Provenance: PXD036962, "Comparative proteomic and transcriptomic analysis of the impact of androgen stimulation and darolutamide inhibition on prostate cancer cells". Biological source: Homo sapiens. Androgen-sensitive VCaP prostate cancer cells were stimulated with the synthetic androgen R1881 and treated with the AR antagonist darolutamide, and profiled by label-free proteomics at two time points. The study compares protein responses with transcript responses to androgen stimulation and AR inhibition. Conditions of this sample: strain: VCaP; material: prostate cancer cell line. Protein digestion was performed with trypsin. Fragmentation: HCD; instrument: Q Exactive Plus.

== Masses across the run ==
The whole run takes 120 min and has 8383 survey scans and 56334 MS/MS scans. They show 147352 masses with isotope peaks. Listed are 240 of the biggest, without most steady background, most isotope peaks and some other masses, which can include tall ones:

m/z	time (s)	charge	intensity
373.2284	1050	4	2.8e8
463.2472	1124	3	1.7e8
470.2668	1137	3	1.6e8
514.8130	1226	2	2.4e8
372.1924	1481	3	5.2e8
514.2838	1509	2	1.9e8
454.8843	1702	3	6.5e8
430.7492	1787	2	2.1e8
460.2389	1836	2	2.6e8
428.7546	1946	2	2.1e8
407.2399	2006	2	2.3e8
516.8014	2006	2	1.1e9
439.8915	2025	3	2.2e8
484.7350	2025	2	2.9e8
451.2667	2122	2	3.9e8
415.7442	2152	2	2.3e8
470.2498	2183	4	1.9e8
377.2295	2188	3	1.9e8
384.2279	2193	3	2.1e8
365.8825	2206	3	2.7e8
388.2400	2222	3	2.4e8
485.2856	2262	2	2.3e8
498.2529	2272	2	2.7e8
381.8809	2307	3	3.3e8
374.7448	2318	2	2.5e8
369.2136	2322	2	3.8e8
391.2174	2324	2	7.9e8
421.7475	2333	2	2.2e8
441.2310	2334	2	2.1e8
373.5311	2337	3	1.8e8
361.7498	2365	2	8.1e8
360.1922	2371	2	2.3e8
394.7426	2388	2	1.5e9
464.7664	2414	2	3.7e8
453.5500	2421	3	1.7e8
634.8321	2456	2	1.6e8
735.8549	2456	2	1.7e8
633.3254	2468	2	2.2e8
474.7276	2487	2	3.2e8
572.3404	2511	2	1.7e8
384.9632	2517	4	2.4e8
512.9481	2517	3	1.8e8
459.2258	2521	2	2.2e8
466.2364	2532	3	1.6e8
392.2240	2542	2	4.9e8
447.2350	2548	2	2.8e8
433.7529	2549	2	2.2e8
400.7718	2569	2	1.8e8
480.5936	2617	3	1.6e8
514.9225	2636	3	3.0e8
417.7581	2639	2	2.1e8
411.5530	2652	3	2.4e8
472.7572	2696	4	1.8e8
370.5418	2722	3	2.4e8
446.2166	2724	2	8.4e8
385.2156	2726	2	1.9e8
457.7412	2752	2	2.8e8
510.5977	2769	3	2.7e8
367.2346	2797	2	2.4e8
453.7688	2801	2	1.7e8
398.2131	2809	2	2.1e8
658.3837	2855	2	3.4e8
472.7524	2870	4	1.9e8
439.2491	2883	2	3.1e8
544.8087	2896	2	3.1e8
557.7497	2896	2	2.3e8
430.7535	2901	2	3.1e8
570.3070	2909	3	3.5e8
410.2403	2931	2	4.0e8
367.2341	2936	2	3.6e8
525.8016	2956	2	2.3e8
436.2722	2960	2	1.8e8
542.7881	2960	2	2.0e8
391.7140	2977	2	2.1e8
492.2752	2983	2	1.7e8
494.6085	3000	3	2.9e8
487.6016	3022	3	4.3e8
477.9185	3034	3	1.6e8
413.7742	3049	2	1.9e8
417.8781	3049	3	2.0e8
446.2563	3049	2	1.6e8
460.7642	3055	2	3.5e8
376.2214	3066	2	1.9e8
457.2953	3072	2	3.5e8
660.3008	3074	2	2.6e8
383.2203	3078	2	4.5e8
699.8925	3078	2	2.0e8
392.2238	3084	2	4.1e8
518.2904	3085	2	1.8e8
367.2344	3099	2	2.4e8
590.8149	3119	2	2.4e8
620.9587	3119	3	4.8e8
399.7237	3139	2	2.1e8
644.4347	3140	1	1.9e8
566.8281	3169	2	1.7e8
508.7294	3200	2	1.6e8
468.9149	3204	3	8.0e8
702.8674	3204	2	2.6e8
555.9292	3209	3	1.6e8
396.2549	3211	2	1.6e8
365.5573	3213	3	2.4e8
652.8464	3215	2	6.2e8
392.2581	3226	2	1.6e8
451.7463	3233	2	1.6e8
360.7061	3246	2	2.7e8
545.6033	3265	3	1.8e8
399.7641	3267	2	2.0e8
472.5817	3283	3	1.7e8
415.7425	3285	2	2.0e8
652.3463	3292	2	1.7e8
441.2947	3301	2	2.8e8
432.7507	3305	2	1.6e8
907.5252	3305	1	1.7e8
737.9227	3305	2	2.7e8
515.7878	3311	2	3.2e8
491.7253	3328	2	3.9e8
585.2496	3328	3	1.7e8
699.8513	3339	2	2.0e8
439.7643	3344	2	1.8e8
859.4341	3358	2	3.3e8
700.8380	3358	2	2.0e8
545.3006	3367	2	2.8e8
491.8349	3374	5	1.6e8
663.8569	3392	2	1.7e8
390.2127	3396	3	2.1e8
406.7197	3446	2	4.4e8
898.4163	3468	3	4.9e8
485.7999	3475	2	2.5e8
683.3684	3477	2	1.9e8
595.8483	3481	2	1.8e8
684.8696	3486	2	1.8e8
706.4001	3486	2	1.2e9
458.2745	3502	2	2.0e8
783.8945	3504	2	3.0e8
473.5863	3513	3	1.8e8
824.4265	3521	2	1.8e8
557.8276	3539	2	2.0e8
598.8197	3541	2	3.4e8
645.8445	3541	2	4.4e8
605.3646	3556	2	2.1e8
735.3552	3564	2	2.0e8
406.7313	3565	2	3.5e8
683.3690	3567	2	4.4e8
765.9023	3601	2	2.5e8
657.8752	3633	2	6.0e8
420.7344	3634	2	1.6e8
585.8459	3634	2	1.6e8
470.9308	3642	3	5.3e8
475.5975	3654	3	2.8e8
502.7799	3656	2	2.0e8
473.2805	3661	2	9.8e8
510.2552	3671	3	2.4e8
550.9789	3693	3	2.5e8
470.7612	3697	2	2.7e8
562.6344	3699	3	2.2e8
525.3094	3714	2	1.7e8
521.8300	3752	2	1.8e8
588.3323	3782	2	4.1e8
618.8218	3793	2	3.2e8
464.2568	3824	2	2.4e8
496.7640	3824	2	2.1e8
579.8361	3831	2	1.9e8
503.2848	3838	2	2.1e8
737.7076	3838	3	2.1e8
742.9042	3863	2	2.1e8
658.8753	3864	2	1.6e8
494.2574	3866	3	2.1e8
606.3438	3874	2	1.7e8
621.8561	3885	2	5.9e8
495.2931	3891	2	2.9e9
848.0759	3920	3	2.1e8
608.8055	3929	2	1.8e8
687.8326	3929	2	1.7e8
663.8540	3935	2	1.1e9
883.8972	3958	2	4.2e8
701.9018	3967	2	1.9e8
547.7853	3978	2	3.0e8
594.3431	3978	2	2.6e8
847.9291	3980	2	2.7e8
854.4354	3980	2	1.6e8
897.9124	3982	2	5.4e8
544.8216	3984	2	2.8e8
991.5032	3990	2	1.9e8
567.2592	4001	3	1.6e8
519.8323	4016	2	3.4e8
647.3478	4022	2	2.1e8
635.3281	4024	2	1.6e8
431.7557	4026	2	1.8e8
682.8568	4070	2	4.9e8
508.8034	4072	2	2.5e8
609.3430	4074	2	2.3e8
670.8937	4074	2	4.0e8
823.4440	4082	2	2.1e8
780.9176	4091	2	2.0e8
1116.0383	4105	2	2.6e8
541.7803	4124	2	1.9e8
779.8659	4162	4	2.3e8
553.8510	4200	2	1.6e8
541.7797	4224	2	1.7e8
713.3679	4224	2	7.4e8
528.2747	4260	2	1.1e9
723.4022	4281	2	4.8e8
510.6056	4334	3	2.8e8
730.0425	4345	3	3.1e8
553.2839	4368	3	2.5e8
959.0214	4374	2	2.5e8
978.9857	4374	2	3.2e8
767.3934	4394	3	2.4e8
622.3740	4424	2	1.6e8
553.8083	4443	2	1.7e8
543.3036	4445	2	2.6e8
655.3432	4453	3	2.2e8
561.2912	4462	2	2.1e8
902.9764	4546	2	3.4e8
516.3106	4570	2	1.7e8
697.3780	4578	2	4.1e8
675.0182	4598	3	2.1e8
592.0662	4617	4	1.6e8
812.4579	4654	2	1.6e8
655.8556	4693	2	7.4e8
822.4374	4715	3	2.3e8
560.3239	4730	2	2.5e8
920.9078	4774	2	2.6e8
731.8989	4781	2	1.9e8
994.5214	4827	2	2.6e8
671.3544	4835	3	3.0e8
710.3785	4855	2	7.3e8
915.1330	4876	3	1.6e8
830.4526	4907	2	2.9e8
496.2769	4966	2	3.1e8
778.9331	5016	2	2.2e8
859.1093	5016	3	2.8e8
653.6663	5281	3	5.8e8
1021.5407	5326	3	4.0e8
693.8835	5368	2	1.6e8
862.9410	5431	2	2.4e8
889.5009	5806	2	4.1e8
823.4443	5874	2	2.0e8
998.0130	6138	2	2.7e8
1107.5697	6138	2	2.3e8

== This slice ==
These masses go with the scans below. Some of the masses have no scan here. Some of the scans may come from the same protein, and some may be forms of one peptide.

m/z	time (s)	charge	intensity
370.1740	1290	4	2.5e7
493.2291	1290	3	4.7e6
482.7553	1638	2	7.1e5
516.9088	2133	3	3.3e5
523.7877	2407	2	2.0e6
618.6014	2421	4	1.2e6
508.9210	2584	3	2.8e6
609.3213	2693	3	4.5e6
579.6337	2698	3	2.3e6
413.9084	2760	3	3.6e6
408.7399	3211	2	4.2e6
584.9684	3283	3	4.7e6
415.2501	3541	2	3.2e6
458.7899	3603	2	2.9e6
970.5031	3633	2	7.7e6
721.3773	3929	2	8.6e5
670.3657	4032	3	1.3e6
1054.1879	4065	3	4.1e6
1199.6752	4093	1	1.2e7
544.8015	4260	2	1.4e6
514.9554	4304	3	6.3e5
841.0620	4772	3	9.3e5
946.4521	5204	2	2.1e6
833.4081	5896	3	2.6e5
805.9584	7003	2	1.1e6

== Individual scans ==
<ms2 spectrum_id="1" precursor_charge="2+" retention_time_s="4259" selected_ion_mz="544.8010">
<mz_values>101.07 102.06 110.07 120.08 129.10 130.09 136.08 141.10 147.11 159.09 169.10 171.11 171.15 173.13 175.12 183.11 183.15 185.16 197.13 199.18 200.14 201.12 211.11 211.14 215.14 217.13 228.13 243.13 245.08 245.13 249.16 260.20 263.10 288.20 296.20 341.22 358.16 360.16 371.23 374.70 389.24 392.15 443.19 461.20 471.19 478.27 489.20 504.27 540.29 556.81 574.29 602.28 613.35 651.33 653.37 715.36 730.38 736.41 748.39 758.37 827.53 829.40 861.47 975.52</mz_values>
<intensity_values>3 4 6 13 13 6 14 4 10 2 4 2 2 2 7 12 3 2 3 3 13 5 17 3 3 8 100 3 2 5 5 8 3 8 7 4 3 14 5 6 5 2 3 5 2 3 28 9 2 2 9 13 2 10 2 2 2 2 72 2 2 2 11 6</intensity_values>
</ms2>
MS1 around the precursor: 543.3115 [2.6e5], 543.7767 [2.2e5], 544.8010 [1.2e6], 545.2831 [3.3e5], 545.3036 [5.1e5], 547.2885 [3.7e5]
Call: INIPFDELK
Certainty: 0.99
Source protein: GDP-Man:Man(3)GlcNAc(2)-PP-Dol alpha-1,2-mannosyltransferase (ALG11, Q2TAA5)
Matched peaks: 228.13 [b2]; 748.39 [y6]; 489.20 [int(PFDE)]; 211.11 [b2-NH3]; 360.16 [int(PFD)]; 120.08 [immonium F]; 602.28 [int(PFDEL)]; 129.10 [y1-H2O]; 200.14 [a2]; 861.47 [y7]; 147.11 [y1]; 651.33 [y5]; 504.27 [y4]; 217.13 [int(PF-CO)]; 260.20 [y2]; 130.09 [y1-NH3]; 975.52 [y8]; 374.70 [y6(2+)]; 245.13 [int(PF)]; 389.24 [y3]; 371.23 [y3-H2O]; 102.06 [immonium E]; 341.22 [b3]; 183.15 [int(IP-CO)]; 211.14 [int(IP)]; 215.14 [int(EL-CO)]; 263.10 [int(FD)]; 358.16 [int(DEL)]; 243.13 [int(EL)]; 392.15 [int(FDE)]; 730.38 [y6-H2O]; 245.08 [int(DE)]; 829.40 [b7]

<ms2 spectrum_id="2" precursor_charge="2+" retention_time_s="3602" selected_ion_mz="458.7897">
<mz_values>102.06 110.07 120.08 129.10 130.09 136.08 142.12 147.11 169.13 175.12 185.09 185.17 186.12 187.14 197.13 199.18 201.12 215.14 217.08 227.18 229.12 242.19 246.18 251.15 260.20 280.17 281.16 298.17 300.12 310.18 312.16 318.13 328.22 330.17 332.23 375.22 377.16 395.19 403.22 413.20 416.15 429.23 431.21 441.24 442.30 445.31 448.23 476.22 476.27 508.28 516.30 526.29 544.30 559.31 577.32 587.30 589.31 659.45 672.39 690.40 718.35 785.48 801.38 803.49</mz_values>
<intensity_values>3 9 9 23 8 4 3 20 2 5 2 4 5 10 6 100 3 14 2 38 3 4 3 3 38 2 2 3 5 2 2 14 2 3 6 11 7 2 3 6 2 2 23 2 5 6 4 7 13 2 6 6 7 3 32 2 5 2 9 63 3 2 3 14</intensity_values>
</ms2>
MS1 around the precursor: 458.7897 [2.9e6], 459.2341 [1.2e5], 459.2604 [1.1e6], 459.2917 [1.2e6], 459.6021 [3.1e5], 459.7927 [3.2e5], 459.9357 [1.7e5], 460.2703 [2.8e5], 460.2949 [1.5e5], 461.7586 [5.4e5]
Call: LLLTTDLK
Certainty: 0.99
Source protein: Nesprin-2 (SYNE2, Q8WXH0)
Matched peaks: 199.18 [a2]; 690.40 [y6]; 260.20 [y2]; 227.18 [b2]; 577.32 [y5]; 129.10 [y1-H2O]; 431.21 [int(LTTD)]; 147.11 [y1]; 318.13 [int(TTD)]; 215.14 [int(LT)]; 803.49 [y7]; 476.27 [y4]; 375.22 [y3]; 187.14 [int(LT-CO)]; 672.39 [y6-H2O]; 130.09 [y1-NH3]; 197.13 [int(LT-H2O)]; 300.12 [int(TTD-H2O)]; 242.19 [y2-H2O]; 330.17 [int(TDL)]; 201.12 [int(DL-CO)]; 559.31 [y5-H2O]; 229.12 [int(DL)]; 328.22 [int(LLT)]; 217.08 [int(TD)]; 785.48 [y7-H2O]; 312.16 [int(TDL-H2O)]

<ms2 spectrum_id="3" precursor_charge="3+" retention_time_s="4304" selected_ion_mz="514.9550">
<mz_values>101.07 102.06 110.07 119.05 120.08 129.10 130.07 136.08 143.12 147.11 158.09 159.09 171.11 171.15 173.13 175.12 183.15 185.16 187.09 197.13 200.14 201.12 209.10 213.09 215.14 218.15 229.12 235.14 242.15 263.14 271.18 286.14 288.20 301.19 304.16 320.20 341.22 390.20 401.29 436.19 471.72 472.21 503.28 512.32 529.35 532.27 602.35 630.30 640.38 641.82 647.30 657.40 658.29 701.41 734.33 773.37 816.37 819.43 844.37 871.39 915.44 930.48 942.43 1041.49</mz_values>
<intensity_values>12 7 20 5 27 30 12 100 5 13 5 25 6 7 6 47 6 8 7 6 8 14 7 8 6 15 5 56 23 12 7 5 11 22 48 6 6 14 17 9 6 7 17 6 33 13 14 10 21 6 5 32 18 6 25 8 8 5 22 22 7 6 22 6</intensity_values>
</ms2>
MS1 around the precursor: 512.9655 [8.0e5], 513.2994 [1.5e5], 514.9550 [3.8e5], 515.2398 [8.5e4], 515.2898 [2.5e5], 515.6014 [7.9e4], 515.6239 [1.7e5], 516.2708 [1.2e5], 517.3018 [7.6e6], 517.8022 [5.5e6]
Call: AKELEDSLQQLLR
Certainty: 0.99
Source protein: Nesprin-2 (SYNE2, Q8WXH0)
Matched peaks: 175.12 [y1]; 529.35 [y4]; 657.40 [y5]; 301.19 [a3]; 640.38 [y5-NH3]; 401.29 [y3]; 101.07 [immonium Q]; 288.20 [y2]; 773.37 [b7]; 200.14 [b2]; 102.06 [immonium E]; 271.18 [y2-NH3]; 512.32 [y4-NH3]; 158.09 [y1-NH3]

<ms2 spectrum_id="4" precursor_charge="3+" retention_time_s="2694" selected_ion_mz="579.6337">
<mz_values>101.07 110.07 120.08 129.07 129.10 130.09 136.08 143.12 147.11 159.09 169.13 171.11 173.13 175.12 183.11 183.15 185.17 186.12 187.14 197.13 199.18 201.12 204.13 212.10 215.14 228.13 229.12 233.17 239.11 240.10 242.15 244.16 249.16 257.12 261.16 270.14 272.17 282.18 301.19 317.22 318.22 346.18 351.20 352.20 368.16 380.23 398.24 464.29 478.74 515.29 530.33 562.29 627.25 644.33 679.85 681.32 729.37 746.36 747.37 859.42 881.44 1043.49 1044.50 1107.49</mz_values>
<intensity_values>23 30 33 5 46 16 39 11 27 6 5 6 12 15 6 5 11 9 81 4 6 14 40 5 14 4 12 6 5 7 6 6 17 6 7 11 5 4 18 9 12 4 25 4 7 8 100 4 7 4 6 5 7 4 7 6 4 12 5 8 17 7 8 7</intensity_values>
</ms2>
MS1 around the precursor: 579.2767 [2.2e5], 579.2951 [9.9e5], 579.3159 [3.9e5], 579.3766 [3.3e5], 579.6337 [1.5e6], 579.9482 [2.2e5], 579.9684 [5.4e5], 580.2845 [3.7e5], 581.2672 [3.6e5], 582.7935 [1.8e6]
Call: not identified

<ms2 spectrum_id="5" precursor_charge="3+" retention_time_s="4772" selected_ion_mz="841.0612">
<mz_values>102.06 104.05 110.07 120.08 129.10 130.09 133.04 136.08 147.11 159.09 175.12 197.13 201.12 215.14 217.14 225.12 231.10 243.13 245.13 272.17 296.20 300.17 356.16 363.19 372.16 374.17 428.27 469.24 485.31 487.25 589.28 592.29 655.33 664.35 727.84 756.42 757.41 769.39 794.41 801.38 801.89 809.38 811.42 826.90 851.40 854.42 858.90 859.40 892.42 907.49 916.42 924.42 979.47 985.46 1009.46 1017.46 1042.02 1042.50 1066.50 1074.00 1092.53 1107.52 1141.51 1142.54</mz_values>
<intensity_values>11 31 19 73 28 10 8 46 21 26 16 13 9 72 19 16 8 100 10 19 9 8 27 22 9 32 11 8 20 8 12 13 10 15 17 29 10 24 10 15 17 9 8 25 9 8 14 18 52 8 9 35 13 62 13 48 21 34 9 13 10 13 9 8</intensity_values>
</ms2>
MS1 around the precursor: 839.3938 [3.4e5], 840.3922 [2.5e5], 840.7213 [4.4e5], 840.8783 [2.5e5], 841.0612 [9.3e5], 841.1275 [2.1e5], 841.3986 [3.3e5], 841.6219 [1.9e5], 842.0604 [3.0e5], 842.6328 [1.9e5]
Call: ELMLWMDEVNLQM(+15.99)DAQERPR isolated at M+1
Certainty: 0.98
Source protein: Spectrin beta chain, non-erythrocytic 2 (SPTBN2, O15020)
Matched peaks: 243.13 [b2]; 215.14 [a2]; 985.46 [y16-CH4SO(2+)]; 892.42 [y15-CH4SO(2+)]; 1017.46 [y16(2+)]; 924.42 [y15(2+)]; 374.17 [b3]; 104.05 [immonium M]; 756.42 [y6]; 356.16 [b3-H2O]; 159.09 [immonium W]; 826.90 [y14-CH4SO(2+)]; 769.39 [y13-CH4SO(2+)]; 217.14 [int(LM-CO)]; 272.17 [y2]; 859.40 [y14(2+)+i]; 175.12 [y1]; 225.12 [b2-H2O]; 801.38 [y13(2+)]; 858.90 [y14(2+)]; 1074.00 [y17(2+)]; 428.27 [y3]; 102.06 [a1]; 655.33 [b5-H2O]; 245.13 [int(LM)]; 469.24 [b4-H2O]; 854.42 [y7-NH3]; 487.25 [b4]; 300.17 [int(LW)]

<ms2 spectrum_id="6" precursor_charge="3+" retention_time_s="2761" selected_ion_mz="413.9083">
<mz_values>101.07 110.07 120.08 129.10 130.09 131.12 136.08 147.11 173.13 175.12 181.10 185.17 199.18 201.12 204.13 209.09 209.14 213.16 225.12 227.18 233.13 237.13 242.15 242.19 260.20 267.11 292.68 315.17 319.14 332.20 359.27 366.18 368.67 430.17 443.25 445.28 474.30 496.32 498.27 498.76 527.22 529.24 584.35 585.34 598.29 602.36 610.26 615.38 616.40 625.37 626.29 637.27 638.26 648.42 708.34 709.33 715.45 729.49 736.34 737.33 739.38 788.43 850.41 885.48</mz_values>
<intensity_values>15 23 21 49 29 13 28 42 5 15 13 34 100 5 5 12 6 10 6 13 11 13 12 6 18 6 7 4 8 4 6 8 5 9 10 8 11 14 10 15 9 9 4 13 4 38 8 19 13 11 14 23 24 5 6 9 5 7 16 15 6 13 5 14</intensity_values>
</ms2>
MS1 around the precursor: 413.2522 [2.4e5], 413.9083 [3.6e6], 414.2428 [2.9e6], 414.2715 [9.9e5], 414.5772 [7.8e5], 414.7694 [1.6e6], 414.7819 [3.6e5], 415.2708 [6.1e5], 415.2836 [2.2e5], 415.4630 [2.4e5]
Call: LIQPYEHVIK
Certainty: 0.99
Source protein: Ras and EF-hand domain-containing protein (RASEF, Q8IZ41)
Matched peaks: 199.18 [a2]; 129.10 [y1-H2O]; 147.11 [y1]; 130.09 [y1-NH3]; 136.08 [immonium Y]; 110.07 [immonium H]; 260.20 [y2]; 498.76 [y8-NH3(2+)]; 101.07 [immonium Q]; 885.48 [y7]; 496.32 [y4]; 227.18 [b2]; 788.43 [y6]; 625.37 [y5]; 443.25 [y7(2+)]; 498.27 [y8-H2O(2+)]; 430.17 [int(YEH)]; 527.22 [int(PYEH)]; 529.24 [int(YEHV)]; 366.18 [int(EHV)]; 242.19 [y2-H2O]; 359.27 [y3]

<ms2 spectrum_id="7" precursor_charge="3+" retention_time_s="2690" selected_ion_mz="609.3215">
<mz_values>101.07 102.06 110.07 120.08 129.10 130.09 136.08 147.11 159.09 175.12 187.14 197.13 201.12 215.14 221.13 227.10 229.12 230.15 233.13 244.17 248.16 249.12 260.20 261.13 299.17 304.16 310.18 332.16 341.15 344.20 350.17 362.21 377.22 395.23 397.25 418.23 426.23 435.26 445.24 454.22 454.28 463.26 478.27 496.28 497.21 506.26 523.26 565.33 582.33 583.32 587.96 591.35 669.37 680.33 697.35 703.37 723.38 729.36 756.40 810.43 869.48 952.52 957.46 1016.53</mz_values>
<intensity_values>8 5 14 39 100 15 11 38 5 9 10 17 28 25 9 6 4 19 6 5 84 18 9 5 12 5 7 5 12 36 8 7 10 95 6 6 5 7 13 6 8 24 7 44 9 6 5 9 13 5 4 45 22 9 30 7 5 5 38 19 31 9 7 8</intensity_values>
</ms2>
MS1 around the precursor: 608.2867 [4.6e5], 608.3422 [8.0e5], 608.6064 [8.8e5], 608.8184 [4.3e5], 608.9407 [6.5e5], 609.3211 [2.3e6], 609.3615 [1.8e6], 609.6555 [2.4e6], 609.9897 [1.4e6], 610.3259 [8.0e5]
Call: DLKPENIM(+15.99)LSSQGHIK
Certainty: 0.99
Source protein: Ribosomal protein S6 kinase beta-2 (RPS6KB2, Q9UBS0)
Matched peaks: 129.10 [y1-H2O]; 756.40 [y7]; 147.11 [y1]; 869.48 [y8]; 697.35 [b6]; 201.12 [a2]; 669.37 [y6]; 810.43 [b7]; 130.09 [y1-NH3]; 110.07 [immonium H]; 341.15 [int(PEN)]; 680.33 [b6-NH3]; 952.52 [y9-CH4SO]; 260.20 [y2]; 1016.53 [y9]; 101.07 [immonium Q]; 957.46 [b8]; 397.25 [y3]; 102.06 [immonium E]; 229.12 [b2]

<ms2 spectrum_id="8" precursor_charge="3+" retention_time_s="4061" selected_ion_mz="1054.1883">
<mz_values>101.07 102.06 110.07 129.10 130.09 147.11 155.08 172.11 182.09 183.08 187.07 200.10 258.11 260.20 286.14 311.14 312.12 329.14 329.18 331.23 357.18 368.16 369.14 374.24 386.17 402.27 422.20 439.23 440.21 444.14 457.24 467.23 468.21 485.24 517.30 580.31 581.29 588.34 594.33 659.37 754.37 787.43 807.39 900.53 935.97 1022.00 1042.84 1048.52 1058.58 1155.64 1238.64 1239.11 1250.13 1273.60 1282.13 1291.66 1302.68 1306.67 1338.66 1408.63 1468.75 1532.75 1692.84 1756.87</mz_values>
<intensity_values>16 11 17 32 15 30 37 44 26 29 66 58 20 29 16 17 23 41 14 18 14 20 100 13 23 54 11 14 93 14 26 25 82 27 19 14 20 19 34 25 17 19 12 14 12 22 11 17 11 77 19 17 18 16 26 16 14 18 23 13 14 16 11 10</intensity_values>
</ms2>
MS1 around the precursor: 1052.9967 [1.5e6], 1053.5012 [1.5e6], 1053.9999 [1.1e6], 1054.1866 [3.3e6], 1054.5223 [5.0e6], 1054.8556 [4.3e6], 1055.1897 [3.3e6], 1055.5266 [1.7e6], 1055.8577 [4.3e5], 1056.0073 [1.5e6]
Call: QAEGVLSSQEYVLSHTEM(+15.99)PGTLQAADAAIK
Certainty: 0.99
Source protein: Spectrin beta chain, non-erythrocytic 2 (SPTBN2, O15020)
Matched peaks: 369.14 [b4-NH3]; 468.21 [b5-NH3]; 1155.64 [y12]; 187.07 [int(EG)]; 200.10 [b2]; 402.27 [y4]; 172.11 [a2]; 329.14 [b3]; 155.08 [int(PG)]; 129.10 [y1-H2O]; 147.11 [y1]; 260.20 [y2]; 183.08 [b2-NH3]; 485.24 [b5]; 182.09 [b2-H2O]; 457.24 [a5]; 1282.13 [y24(2+)]; 659.37 [y7]; 467.23 [b5-H2O]; 1338.66 [y25(2+)]; 386.17 [b4]; 312.12 [b3-NH3]; 368.16 [b4-H2O]; 581.29 [b6-NH3]; 258.11 [int(QE)]; 588.34 [y6]; 787.43 [y8]; 517.30 [y5]; 331.23 [y3]; 1250.13 [y24-CH4SO(2+)]; 1048.52 [precursor-NH3(3+)]; 110.07 [immonium H]; 311.14 [b3-H2O]; 754.37 [b8-H2O]; 1532.75 [y15]; 101.07 [a1]; 1273.60 [b12-H2O]; 286.14 [int(EGV)]; 130.09 [y1-NH3]; 439.23 [int(LSHT)]; 1302.68 [y13]; 357.18 [int(AEGV)]; 580.31 [b6-H2O]; 102.06 [immonium E]; 1058.58 [y11]

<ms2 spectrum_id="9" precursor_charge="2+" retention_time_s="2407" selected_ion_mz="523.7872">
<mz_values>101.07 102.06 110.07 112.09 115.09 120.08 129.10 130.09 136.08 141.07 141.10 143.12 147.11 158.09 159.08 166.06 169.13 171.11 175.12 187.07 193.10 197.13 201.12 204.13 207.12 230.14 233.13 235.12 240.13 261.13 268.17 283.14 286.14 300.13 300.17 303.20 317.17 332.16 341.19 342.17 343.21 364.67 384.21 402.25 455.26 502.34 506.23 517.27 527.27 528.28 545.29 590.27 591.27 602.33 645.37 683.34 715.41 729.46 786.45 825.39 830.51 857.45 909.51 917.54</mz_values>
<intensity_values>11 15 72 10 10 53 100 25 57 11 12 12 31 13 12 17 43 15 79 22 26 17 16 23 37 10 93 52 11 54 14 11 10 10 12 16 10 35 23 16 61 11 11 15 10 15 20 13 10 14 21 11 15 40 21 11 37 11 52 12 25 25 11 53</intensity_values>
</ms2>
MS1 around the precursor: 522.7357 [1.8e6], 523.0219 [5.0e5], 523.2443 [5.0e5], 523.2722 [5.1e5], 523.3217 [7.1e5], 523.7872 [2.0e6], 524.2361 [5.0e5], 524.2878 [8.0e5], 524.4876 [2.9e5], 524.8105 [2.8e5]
Call: M(+15.99)LALGNQVGK
Certainty: 0.99
Source protein: Polycomb protein EED (EED, O75530)
Matched peaks: 129.10 [y1-H2O]; 233.13 [a2]; 261.13 [b2]; 786.45 [y8]; 602.33 [y6]; 715.41 [y7]; 332.16 [b3]; 147.11 [y1]; 130.09 [y1-NH3]; 204.13 [y2]; 197.13 [b2-CH4SO]; 303.20 [y3]; 268.17 [b3-CH4SO]; 528.28 [y5-NH3]; 101.07 [immonium Q]; 300.13 [int(GNQ)]

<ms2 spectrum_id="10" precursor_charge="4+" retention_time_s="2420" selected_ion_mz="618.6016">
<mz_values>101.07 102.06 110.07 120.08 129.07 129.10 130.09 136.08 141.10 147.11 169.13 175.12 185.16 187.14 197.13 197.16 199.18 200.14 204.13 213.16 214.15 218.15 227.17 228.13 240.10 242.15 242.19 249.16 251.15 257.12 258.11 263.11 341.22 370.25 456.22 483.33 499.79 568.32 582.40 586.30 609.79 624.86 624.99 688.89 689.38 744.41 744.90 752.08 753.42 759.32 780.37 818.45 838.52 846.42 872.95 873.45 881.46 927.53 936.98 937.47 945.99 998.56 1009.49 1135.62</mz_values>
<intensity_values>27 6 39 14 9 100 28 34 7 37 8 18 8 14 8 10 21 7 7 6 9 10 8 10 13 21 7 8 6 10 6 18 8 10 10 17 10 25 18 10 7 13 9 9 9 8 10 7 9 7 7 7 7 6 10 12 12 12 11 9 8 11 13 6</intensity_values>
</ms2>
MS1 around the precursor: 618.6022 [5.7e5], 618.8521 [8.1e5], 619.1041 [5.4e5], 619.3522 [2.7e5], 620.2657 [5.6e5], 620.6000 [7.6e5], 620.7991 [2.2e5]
Call: KLQIVQQEQQLHASNRPALAAK
Certainty: 0.99
Source protein: mRNA-decapping enzyme 1B (DCP1B, Q8IZD4)
Matched peaks: 129.10 [y1-H2O]; 110.07 [immonium H]; 147.11 [y1]; 130.09 [y1-NH3]; 101.07 [immonium Q]; 568.32 [y11(2+)]; 582.40 [b5]; 483.33 [b4]; 624.86 [y12(2+)]; 873.45 [y16-NH3(2+)+i]; 881.46 [y16(2+)]; 927.53 [y9]; 936.98 [y17-NH3(2+)]; 998.56 [y10]; 370.25 [b3]; 499.79 [y10(2+)]; 872.95 [y16-NH3(2+)]; 218.15 [y2]; 688.89 [y13(2+)]; 744.41 [y14-NH3(2+)]; 341.22 [int(QIV)]; 200.14 [y2-H2O]; 838.52 [b7]; 242.19 [b2]; 752.08 [b20(3+)]; 102.06 [immonium E]; 1135.62 [y11]

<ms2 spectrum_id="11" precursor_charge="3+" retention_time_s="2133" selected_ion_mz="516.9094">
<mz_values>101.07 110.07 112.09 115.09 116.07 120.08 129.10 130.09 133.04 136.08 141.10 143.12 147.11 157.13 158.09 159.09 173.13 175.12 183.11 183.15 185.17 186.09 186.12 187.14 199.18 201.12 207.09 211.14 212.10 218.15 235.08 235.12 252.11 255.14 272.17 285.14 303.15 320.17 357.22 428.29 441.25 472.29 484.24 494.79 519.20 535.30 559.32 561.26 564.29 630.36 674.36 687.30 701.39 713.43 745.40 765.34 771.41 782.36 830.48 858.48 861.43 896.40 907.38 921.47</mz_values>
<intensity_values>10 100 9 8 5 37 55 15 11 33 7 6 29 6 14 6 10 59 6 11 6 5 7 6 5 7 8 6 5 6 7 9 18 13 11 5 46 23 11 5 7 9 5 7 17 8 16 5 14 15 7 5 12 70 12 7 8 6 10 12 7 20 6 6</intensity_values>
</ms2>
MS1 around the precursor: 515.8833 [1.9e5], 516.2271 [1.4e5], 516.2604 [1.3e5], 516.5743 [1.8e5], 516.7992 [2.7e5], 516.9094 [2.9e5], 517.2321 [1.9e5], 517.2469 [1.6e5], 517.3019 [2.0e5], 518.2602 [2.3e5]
Call: FHSM(+15.99)PAC(+57.02)AASSLPR isolated at M+1
Certainty: 0.99
Source protein: SEC14-like protein 1 (SEC14L1, Q92503)
Matched peaks: 110.07 [immonium H]; 175.12 [y1]; 120.08 [immonium F]; 519.20 [b4]; 559.32 [y5]; 630.36 [y6]; 158.09 [y1-NH3]; 255.14 [y2-NH3]; 701.39 [y7]; 272.17 [y2]; 133.04 [immonium C(cam)]; 112.09 [immonium R-NH3]; 472.29 [y4]; 861.43 [y8]; 285.14 [b2]; 687.30 [b6]

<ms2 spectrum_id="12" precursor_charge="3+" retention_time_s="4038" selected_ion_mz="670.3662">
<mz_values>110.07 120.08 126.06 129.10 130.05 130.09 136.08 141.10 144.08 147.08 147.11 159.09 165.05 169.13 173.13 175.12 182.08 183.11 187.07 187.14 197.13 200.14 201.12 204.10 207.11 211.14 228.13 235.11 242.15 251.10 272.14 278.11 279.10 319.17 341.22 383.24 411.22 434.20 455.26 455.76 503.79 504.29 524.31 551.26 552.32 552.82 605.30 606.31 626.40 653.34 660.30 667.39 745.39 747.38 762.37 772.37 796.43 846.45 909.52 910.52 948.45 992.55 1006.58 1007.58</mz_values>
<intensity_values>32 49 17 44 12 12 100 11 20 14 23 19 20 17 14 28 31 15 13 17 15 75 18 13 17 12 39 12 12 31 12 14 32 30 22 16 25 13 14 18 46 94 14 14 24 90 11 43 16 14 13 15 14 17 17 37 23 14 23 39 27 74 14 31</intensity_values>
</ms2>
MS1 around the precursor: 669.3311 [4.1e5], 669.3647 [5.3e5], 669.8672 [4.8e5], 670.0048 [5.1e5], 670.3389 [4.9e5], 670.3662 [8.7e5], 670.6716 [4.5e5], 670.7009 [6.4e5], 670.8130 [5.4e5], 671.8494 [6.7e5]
Call: NLIQSAYNLPVEGNIHVK
Certainty: 0.90
Source protein: Gastrin-releasing peptide receptor (GRPR, P30550)
Matched peaks: 136.08 [immonium Y]; 200.14 [a2]; 992.55 [y9]; 129.10 [y1-H2O]; 228.13 [b2]; 110.07 [immonium H]; 147.11 [y1]; 796.43 [y7]; 341.22 [b3]; 383.24 [y3]; 667.39 [y6]; 130.09 [y1-NH3]

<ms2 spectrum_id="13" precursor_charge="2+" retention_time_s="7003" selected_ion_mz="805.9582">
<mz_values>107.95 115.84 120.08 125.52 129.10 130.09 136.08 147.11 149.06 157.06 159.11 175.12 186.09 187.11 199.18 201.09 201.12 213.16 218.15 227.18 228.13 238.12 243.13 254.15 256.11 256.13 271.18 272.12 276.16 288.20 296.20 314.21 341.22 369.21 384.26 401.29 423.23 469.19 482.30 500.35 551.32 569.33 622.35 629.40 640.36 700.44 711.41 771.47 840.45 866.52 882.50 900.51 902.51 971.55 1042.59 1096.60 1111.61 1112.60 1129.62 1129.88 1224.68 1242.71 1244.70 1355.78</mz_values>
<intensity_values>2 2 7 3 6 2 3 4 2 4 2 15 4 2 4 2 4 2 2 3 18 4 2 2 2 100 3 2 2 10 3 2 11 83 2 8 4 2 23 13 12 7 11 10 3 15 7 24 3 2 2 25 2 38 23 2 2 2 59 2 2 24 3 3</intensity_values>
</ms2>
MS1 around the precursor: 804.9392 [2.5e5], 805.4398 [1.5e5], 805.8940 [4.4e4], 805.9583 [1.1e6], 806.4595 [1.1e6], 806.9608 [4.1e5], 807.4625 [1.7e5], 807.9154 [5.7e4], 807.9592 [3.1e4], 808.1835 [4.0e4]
Call: (+27.99)-QVLLSAAEAAEVILR
Certainty: 0.90
Source protein: T-complex protein 1 subunit beta (CCT2, P78371)
Matched peaks: 256.13 [b2]; 369.21 [b3]; 1129.62 [y11]; 971.55 [y9]; 900.51 [y8]; 771.47 [y7]; 1242.71 [y12]; 1042.59 [y10]; 482.30 [b4]; 228.13 [a2]; 175.12 [y1]; 700.44 [y6]; 500.35 [y4]; 551.32 [b5-H2O]; 341.22 [a3]; 622.35 [b6-H2O]; 629.40 [y5]; 288.20 [y2]; 401.29 [y3]; 569.33 [b5]; 711.41 [b7]; 157.06 [b1]; 199.18 [int(LL-CO)]; 201.12 [int(LS)]; 238.12 [b2-H2O]; 227.18 [int(LL)]; 840.45 [b8]; 296.20 [int(LLS-H2O)]; 271.18 [y2-NH3]; 640.36 [b6]; 1112.60 [y11-NH3]; 1111.61 [y11-H2O]; 272.12 [int(AAE)]; 314.21 [int(LLS)]; 201.09 [int(AE)]; 384.26 [y3-NH3]; 882.50 [y8-H2O]; 213.16 [int(VL)]

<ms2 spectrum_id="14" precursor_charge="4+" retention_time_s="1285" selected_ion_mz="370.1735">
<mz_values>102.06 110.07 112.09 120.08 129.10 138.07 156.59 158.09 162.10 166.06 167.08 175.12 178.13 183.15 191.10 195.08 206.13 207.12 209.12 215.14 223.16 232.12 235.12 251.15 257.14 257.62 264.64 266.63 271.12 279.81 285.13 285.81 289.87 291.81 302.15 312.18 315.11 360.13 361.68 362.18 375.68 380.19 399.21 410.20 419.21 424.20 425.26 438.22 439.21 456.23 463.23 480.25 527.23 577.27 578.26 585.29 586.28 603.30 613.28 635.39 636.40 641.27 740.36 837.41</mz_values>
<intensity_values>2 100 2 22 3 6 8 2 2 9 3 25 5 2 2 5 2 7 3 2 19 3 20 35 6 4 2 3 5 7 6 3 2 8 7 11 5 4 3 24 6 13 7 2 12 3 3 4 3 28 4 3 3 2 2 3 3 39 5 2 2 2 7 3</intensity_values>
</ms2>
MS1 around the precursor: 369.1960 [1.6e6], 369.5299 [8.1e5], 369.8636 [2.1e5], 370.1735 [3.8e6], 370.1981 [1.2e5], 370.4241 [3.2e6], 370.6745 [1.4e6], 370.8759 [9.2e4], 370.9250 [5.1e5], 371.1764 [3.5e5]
Call: HLEM(+15.99)NPHFGSHR
Certainty: 0.99
Source protein: ATP-dependent RNA helicase A (DHX9, Q08211)
Matched peaks: 110.07 [immonium H]; 603.30 [y5]; 251.15 [b2]; 456.23 [y4]; 175.12 [y1]; 362.18 [b3-H2O]; 120.08 [immonium F]; 235.12 [int(PH)]; 223.16 [a2]; 380.19 [b3]; 419.21 [y7(2+)]; 312.18 [y2]; 156.59 [y2(2+)]; 302.15 [y5(2+)]; 279.81 [y7(3+)]; 207.12 [int(PH-CO)]; 740.36 [y6]; 399.21 [y3]; 285.13 [int(HF)]; 257.14 [int(HF-CO)]; 613.28 [a5]; 463.23 [b4-CH4SO]; 438.22 [y4-H2O]; 585.29 [y5-H2O]; 527.23 [b4]; 439.21 [y4-NH3]; 837.41 [y7]; 586.28 [y5-NH3]; 361.68 [y6-H2O(2+)]; 112.09 [immonium R-NH3]; 102.06 [immonium E]; 641.27 [b5]; 158.09 [y1-NH3]; 410.20 [y7-H2O(2+)]; 191.10 [y3-H2O(2+)]; 577.27 [b5-CH4SO]

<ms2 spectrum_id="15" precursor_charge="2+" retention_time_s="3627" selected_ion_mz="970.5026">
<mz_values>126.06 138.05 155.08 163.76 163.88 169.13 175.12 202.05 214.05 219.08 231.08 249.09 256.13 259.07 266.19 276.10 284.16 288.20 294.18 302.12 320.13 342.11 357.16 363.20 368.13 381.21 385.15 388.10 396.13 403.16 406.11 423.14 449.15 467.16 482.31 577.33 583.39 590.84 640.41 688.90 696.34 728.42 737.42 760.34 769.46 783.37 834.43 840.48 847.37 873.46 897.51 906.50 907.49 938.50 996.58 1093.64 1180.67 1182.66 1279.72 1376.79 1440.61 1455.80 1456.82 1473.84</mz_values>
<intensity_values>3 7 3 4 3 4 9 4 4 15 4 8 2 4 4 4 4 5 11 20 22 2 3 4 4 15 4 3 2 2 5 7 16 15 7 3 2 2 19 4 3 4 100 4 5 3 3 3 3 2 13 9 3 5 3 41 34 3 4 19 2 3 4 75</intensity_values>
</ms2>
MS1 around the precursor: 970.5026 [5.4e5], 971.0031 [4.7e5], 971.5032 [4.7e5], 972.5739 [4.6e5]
Call: AM(+15.99)TM(+15.99)PPVSPVGAEGPVVLR
Certainty: 0.99
Source protein: Spectrin beta chain, non-erythrocytic 2 (SPTBN2, O15020)
Matched peaks: 737.42 [y15(2+)]; 1473.84 [y15]; 1093.64 [y11]; 1180.67 [y12]; 320.13 [b3]; 302.12 [b3-H2O]; 640.41 [y6]; 1376.79 [y14]; 449.15 [b4-H2O]; 467.16 [b4]; 381.21 [int(PPVS)]; 219.08 [b2]; 897.51 [y9]; 294.18 [int(PPV)]; 175.12 [y1]; 249.09 [int(M(+15.99)T)]; 769.46 [y7]; 288.20 [y2]; 938.50 [precursor-CH4SO(2+)]; 1456.82 [y15-NH3]; 760.34 [b7]; 231.08 [int(M(+15.99)T-H2O)]; 688.90 [y14(2+)]; 728.42 [y15-H2O(2+)]; 284.16 [int(PVS)]; 847.37 [b8]; 696.34 [b7-CH4SO]; 577.33 [int(PPVSPV)]; 783.37 [b8-CH4SO]; 996.58 [y10]; 155.08 [b2-CH4SO]; 590.84 [y12(2+)]; 403.16 [b4-CH4SO]; 583.39 [y5]; 396.13 [int(M(+15.99)TM(+15.99))]; 256.13 [b3-CH4SO]

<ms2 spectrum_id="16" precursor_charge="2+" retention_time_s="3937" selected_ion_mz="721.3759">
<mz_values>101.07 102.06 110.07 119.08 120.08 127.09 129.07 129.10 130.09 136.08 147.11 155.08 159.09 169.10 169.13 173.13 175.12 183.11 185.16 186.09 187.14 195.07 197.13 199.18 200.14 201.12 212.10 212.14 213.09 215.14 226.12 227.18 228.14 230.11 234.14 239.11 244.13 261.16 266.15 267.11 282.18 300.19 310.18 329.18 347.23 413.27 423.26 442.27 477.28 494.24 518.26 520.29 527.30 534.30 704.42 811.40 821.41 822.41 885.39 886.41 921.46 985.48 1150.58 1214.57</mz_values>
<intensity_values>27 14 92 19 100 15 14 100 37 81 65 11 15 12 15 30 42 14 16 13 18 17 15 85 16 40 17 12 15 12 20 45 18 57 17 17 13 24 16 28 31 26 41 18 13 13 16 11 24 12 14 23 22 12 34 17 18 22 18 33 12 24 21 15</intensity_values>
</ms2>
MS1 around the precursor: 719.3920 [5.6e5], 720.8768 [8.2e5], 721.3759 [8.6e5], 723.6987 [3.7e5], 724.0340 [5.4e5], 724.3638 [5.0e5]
Call: HENILGFIAADNK
Certainty: 0.99
Source protein: TGF-beta receptor type-1 (TGFBR1, P36897) (or a close relative)
Matched peaks: 129.10 [y1-H2O]; 120.08 [immonium F]; 110.07 [immonium H]; 147.11 [y1]; 130.09 [y1-NH3]; 267.11 [b2]; 261.16 [y2]; 239.11 [a2]; 811.40 [b7]; 518.26 [y5]; 102.06 [immonium E]; 244.13 [y2-NH3]; 494.24 [b4]

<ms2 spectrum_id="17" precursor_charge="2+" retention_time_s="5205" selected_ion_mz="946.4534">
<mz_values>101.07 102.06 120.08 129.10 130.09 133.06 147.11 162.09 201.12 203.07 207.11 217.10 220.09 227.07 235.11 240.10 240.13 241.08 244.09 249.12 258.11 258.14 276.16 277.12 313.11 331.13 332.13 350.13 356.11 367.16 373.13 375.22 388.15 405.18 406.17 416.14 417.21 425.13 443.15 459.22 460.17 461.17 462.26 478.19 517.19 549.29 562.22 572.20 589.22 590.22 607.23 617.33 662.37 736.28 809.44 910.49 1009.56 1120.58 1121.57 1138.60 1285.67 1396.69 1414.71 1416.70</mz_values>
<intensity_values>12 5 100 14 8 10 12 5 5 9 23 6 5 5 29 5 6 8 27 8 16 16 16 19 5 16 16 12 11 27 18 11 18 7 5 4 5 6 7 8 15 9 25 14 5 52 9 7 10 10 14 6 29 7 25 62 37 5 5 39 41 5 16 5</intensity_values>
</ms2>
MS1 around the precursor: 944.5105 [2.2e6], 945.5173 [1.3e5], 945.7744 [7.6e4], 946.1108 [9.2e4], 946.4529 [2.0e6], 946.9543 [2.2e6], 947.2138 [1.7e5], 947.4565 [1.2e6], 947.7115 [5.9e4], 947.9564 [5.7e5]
Call: FSDQEFEVTFLSSVEK
Certainty: 0.99
Source protein: GDP-Man:Man(3)GlcNAc(2)-PP-Dol alpha-1,2-mannosyltransferase (ALG11, Q2TAA5)
Matched peaks: 120.08 [immonium F]; 910.49 [y8]; 549.29 [y5]; 1285.67 [y11]; 1138.60 [y10]; 1009.56 [y9]; 662.37 [y6]; 235.11 [b2]; 244.09 [int(DQ)]; 462.26 [y4]; 809.44 [y7]; 207.11 [a2]; 277.12 [int(EF)]; 373.13 [int(DQE)]; 276.16 [y2]; 258.11 [int(QE)]; 258.14 [y2-H2O]; 1414.71 [y12]; 332.13 [b3-H2O]; 331.13 [int(SDQ)]; 460.17 [int(SDQE)]; 607.23 [b5]; 478.19 [b4]; 129.10 [y1-H2O]; 350.13 [b3]; 147.11 [y1]; 101.07 [immonium Q]; 375.22 [y3]; 589.22 [b5-H2O]; 590.22 [b5-NH3]; 203.07 [int(SD)]; 461.17 [b4-NH3]; 249.12 [int(TF)]; 130.09 [y1-NH3]; 405.18 [int(QEF)]; 217.10 [b2-H2O]; 1396.69 [y12-H2O]; 201.12 [int(VT)]; 1120.58 [y10-H2O]; 313.11 [int(SDQ-H2O)]; 1121.57 [y10-NH3]; 240.10 [int(QE-H2O)]; 102.06 [immonium E]

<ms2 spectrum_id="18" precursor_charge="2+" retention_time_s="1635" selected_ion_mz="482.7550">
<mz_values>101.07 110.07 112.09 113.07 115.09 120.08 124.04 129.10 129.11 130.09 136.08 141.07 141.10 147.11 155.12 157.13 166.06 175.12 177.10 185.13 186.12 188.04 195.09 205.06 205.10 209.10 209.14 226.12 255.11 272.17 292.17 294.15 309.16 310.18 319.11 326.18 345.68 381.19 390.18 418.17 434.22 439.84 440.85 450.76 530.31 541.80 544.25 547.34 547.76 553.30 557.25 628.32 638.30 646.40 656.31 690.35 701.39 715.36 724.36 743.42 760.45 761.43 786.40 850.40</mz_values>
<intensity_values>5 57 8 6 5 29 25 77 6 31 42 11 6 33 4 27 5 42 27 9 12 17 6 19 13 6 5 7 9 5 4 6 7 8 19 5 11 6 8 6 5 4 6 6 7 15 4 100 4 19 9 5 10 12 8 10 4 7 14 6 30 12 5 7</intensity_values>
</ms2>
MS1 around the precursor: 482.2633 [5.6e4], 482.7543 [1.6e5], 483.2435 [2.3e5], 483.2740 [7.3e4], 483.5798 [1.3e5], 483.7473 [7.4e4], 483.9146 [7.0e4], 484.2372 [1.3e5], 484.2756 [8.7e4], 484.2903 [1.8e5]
Call: GM(+15.99)NVPFKR
Certainty: 0.99
Source protein: Ragulator complex protein LAMTOR4 (LAMTOR4, Q0VGL1)
Matched peaks: 547.34 [y4]; 175.12 [y1]; 760.45 [y6]; 120.08 [immonium F]; 319.11 [b3]; 205.06 [b2]; 646.40 [y5]; 141.07 [b2-CH4SO]; 255.11 [b3-CH4SO]; 112.09 [immonium R-NH3]; 390.18 [a4]; 530.31 [y4-NH3]; 418.17 [b4]; 450.76 [precursor-CH4SO(2+)]; 743.42 [y6-NH3]

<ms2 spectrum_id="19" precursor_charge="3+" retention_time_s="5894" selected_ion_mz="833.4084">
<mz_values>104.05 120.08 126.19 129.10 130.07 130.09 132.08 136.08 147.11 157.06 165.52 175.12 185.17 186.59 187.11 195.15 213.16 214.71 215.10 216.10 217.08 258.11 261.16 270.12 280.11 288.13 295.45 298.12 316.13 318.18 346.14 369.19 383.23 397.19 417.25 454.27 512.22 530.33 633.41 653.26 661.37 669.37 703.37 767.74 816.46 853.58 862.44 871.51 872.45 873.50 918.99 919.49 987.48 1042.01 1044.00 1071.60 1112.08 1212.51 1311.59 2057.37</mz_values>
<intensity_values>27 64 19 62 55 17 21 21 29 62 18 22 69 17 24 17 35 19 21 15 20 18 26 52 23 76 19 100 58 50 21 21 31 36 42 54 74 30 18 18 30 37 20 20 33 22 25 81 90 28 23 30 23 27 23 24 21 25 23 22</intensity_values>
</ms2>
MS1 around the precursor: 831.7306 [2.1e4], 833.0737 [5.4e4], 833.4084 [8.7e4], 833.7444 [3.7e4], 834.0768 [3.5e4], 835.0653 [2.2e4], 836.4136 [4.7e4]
Call: EWVDMIEDAAHETVPIMLVGNK isolated at M+1
Certainty: 0.99
Source protein: Ras and EF-hand domain-containing protein (RASEF, Q8IZ41)
Matched peaks: 298.12 [b2-H2O]; 871.51 [y8]; 288.13 [a2]; 512.22 [b4-H2O]; 129.10 [y1-H2O]; 316.13 [b2]; 318.18 [y3]; 417.25 [y4]; 669.37 [y12(2+)]; 397.19 [b3-H2O]; 530.33 [y5]; 919.49 [y17(2+)+i]; 661.37 [y6]; 147.11 [y1]; 104.05 [immonium M]; 1042.01 [y19(2+)]; 261.16 [y2]; 862.44 [y16(2+)]; 918.99 [y17(2+)]; 346.14 [int(VDM)]; 130.09 [y1-NH3]

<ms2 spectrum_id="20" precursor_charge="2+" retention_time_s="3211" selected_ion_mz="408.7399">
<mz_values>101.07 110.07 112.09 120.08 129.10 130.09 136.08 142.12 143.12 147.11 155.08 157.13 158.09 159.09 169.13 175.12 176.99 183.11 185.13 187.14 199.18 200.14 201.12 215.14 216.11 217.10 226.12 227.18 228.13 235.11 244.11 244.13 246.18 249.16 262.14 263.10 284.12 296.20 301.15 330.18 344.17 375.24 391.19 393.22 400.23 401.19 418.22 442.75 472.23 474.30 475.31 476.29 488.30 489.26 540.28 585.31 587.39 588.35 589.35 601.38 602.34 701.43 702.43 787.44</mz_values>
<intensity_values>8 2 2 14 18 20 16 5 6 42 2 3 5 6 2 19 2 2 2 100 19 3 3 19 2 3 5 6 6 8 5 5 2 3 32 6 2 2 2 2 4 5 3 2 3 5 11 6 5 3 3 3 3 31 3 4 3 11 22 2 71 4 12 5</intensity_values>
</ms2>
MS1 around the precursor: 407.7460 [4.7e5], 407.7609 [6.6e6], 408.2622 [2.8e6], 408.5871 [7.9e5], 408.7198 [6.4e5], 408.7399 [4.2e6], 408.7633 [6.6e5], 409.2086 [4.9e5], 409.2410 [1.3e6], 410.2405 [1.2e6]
Call: TIIAGWR
Certainty: 0.95
Source protein: T-complex protein 1 subunit beta (CCT2, P78371)
Matched peaks: 187.14 [a2]; 602.34 [y5]; 489.26 [y4]; 199.18 [int(II-CO)]; 175.12 [y1]; 215.14 [b2]; 418.22 [y3]; 227.18 [int(II)]; 159.09 [immonium W]; 401.19 [y3-NH3]; 244.11 [int(GW)]; 158.09 [y1-NH3]; 472.23 [y4-NH3]; 344.17 [y2-NH3]; 585.31 [y5-NH3]; 157.13 [int(IA-CO)]; 185.13 [int(IA)]; 216.11 [int(GW-CO)]; 112.09 [immonium R-NH3]

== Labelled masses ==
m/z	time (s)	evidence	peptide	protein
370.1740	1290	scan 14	HLEM(+15.99)NPHFGSHR	DHX9
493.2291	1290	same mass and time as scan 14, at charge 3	HLEM(+15.99)NPHFGSHR	DHX9
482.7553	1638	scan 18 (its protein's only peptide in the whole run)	GM(+15.99)NVPFKR	LAMTOR4 (rests on one peptide)
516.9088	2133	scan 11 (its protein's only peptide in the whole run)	FHSM(+15.99)PAC(+57.02)AASSLPR isolated at M+1	SEC14L1 (rests on one peptide)
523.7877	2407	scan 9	M(+15.99)LALGNQVGK	EED
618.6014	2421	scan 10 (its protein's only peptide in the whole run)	KLQIVQQEQQLHASNRPALAAK	DCP1B (rests on one peptide)
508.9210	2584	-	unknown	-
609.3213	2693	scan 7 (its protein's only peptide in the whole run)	DLKPENIM(+15.99)LSSQGHIK	RPS6KB2 (rests on one peptide)
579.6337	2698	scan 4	unknown	-
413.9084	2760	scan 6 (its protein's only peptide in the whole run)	LIQPYEHVIK	RASEF (rests on one peptide)
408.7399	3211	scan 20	TIIAGWR	CCT2
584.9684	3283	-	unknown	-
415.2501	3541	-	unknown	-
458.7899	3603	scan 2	LLLTTDLK	SYNE2
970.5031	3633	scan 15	AM(+15.99)TM(+15.99)PPVSPVGAEGPVVLR	SPTBN2
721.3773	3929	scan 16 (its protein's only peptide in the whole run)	HENILGFIAADNK	TGFBR1 (or a close relative) (rests on one peptide)
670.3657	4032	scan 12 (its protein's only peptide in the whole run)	NLIQSAYNLPVEGNIHVK	GRPR (rests on one peptide)
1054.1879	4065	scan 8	QAEGVLSSQEYVLSHTEM(+15.99)PGTLQAADAAIK	SPTBN2
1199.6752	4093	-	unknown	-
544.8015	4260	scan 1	INIPFDELK	ALG11
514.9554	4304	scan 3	AKELEDSLQQLLR	SYNE2
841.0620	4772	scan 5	ELMLWMDEVNLQM(+15.99)DAQERPR isolated at M+1	SPTBN2
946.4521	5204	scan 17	FSDQEFEVTFLSSVEK	ALG11
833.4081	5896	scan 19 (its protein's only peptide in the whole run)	EWVDMIEDAAHETVPIMLVGNK isolated at M+1	RASEF (rests on one peptide)
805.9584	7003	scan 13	(+27.99)-QVLLSAAEAAEVILR	CCT2

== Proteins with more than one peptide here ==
- Scans 1 and 17: 2 peptides of GDP-Man:Man(3)GlcNAc(2)-PP-Dol alpha-1,2-mannosyltransferase (ALG11, Q2TAA5). These scans cover residues 374-382 and 474-489 of its 492 residues.
- Scans 2 and 3: 2 peptides of Nesprin-2 (SYNE2, Q8WXH0). These scans cover residues 1935-1947 and 5768-5775 of its 6885 residues.
- Scans 5, 8 and 15: 3 peptides of Spectrin beta chain, non-erythrocytic 2 (SPTBN2, O15020). These scans cover residues 1183-1212, 1918-1937 and 2352-2370 of its 2390 residues.
- Scans 6 and 19: 2 peptides of Ras and EF-hand domain-containing protein (RASEF, Q8IZ41). These scans cover residues 162-171 and 634-655 of its 740 residues.
- Scans 13 and 20: 2 peptides of T-complex protein 1 subunit beta (CCT2, P78371). These scans cover residues 125-131 and 502-516 of its 535 residues.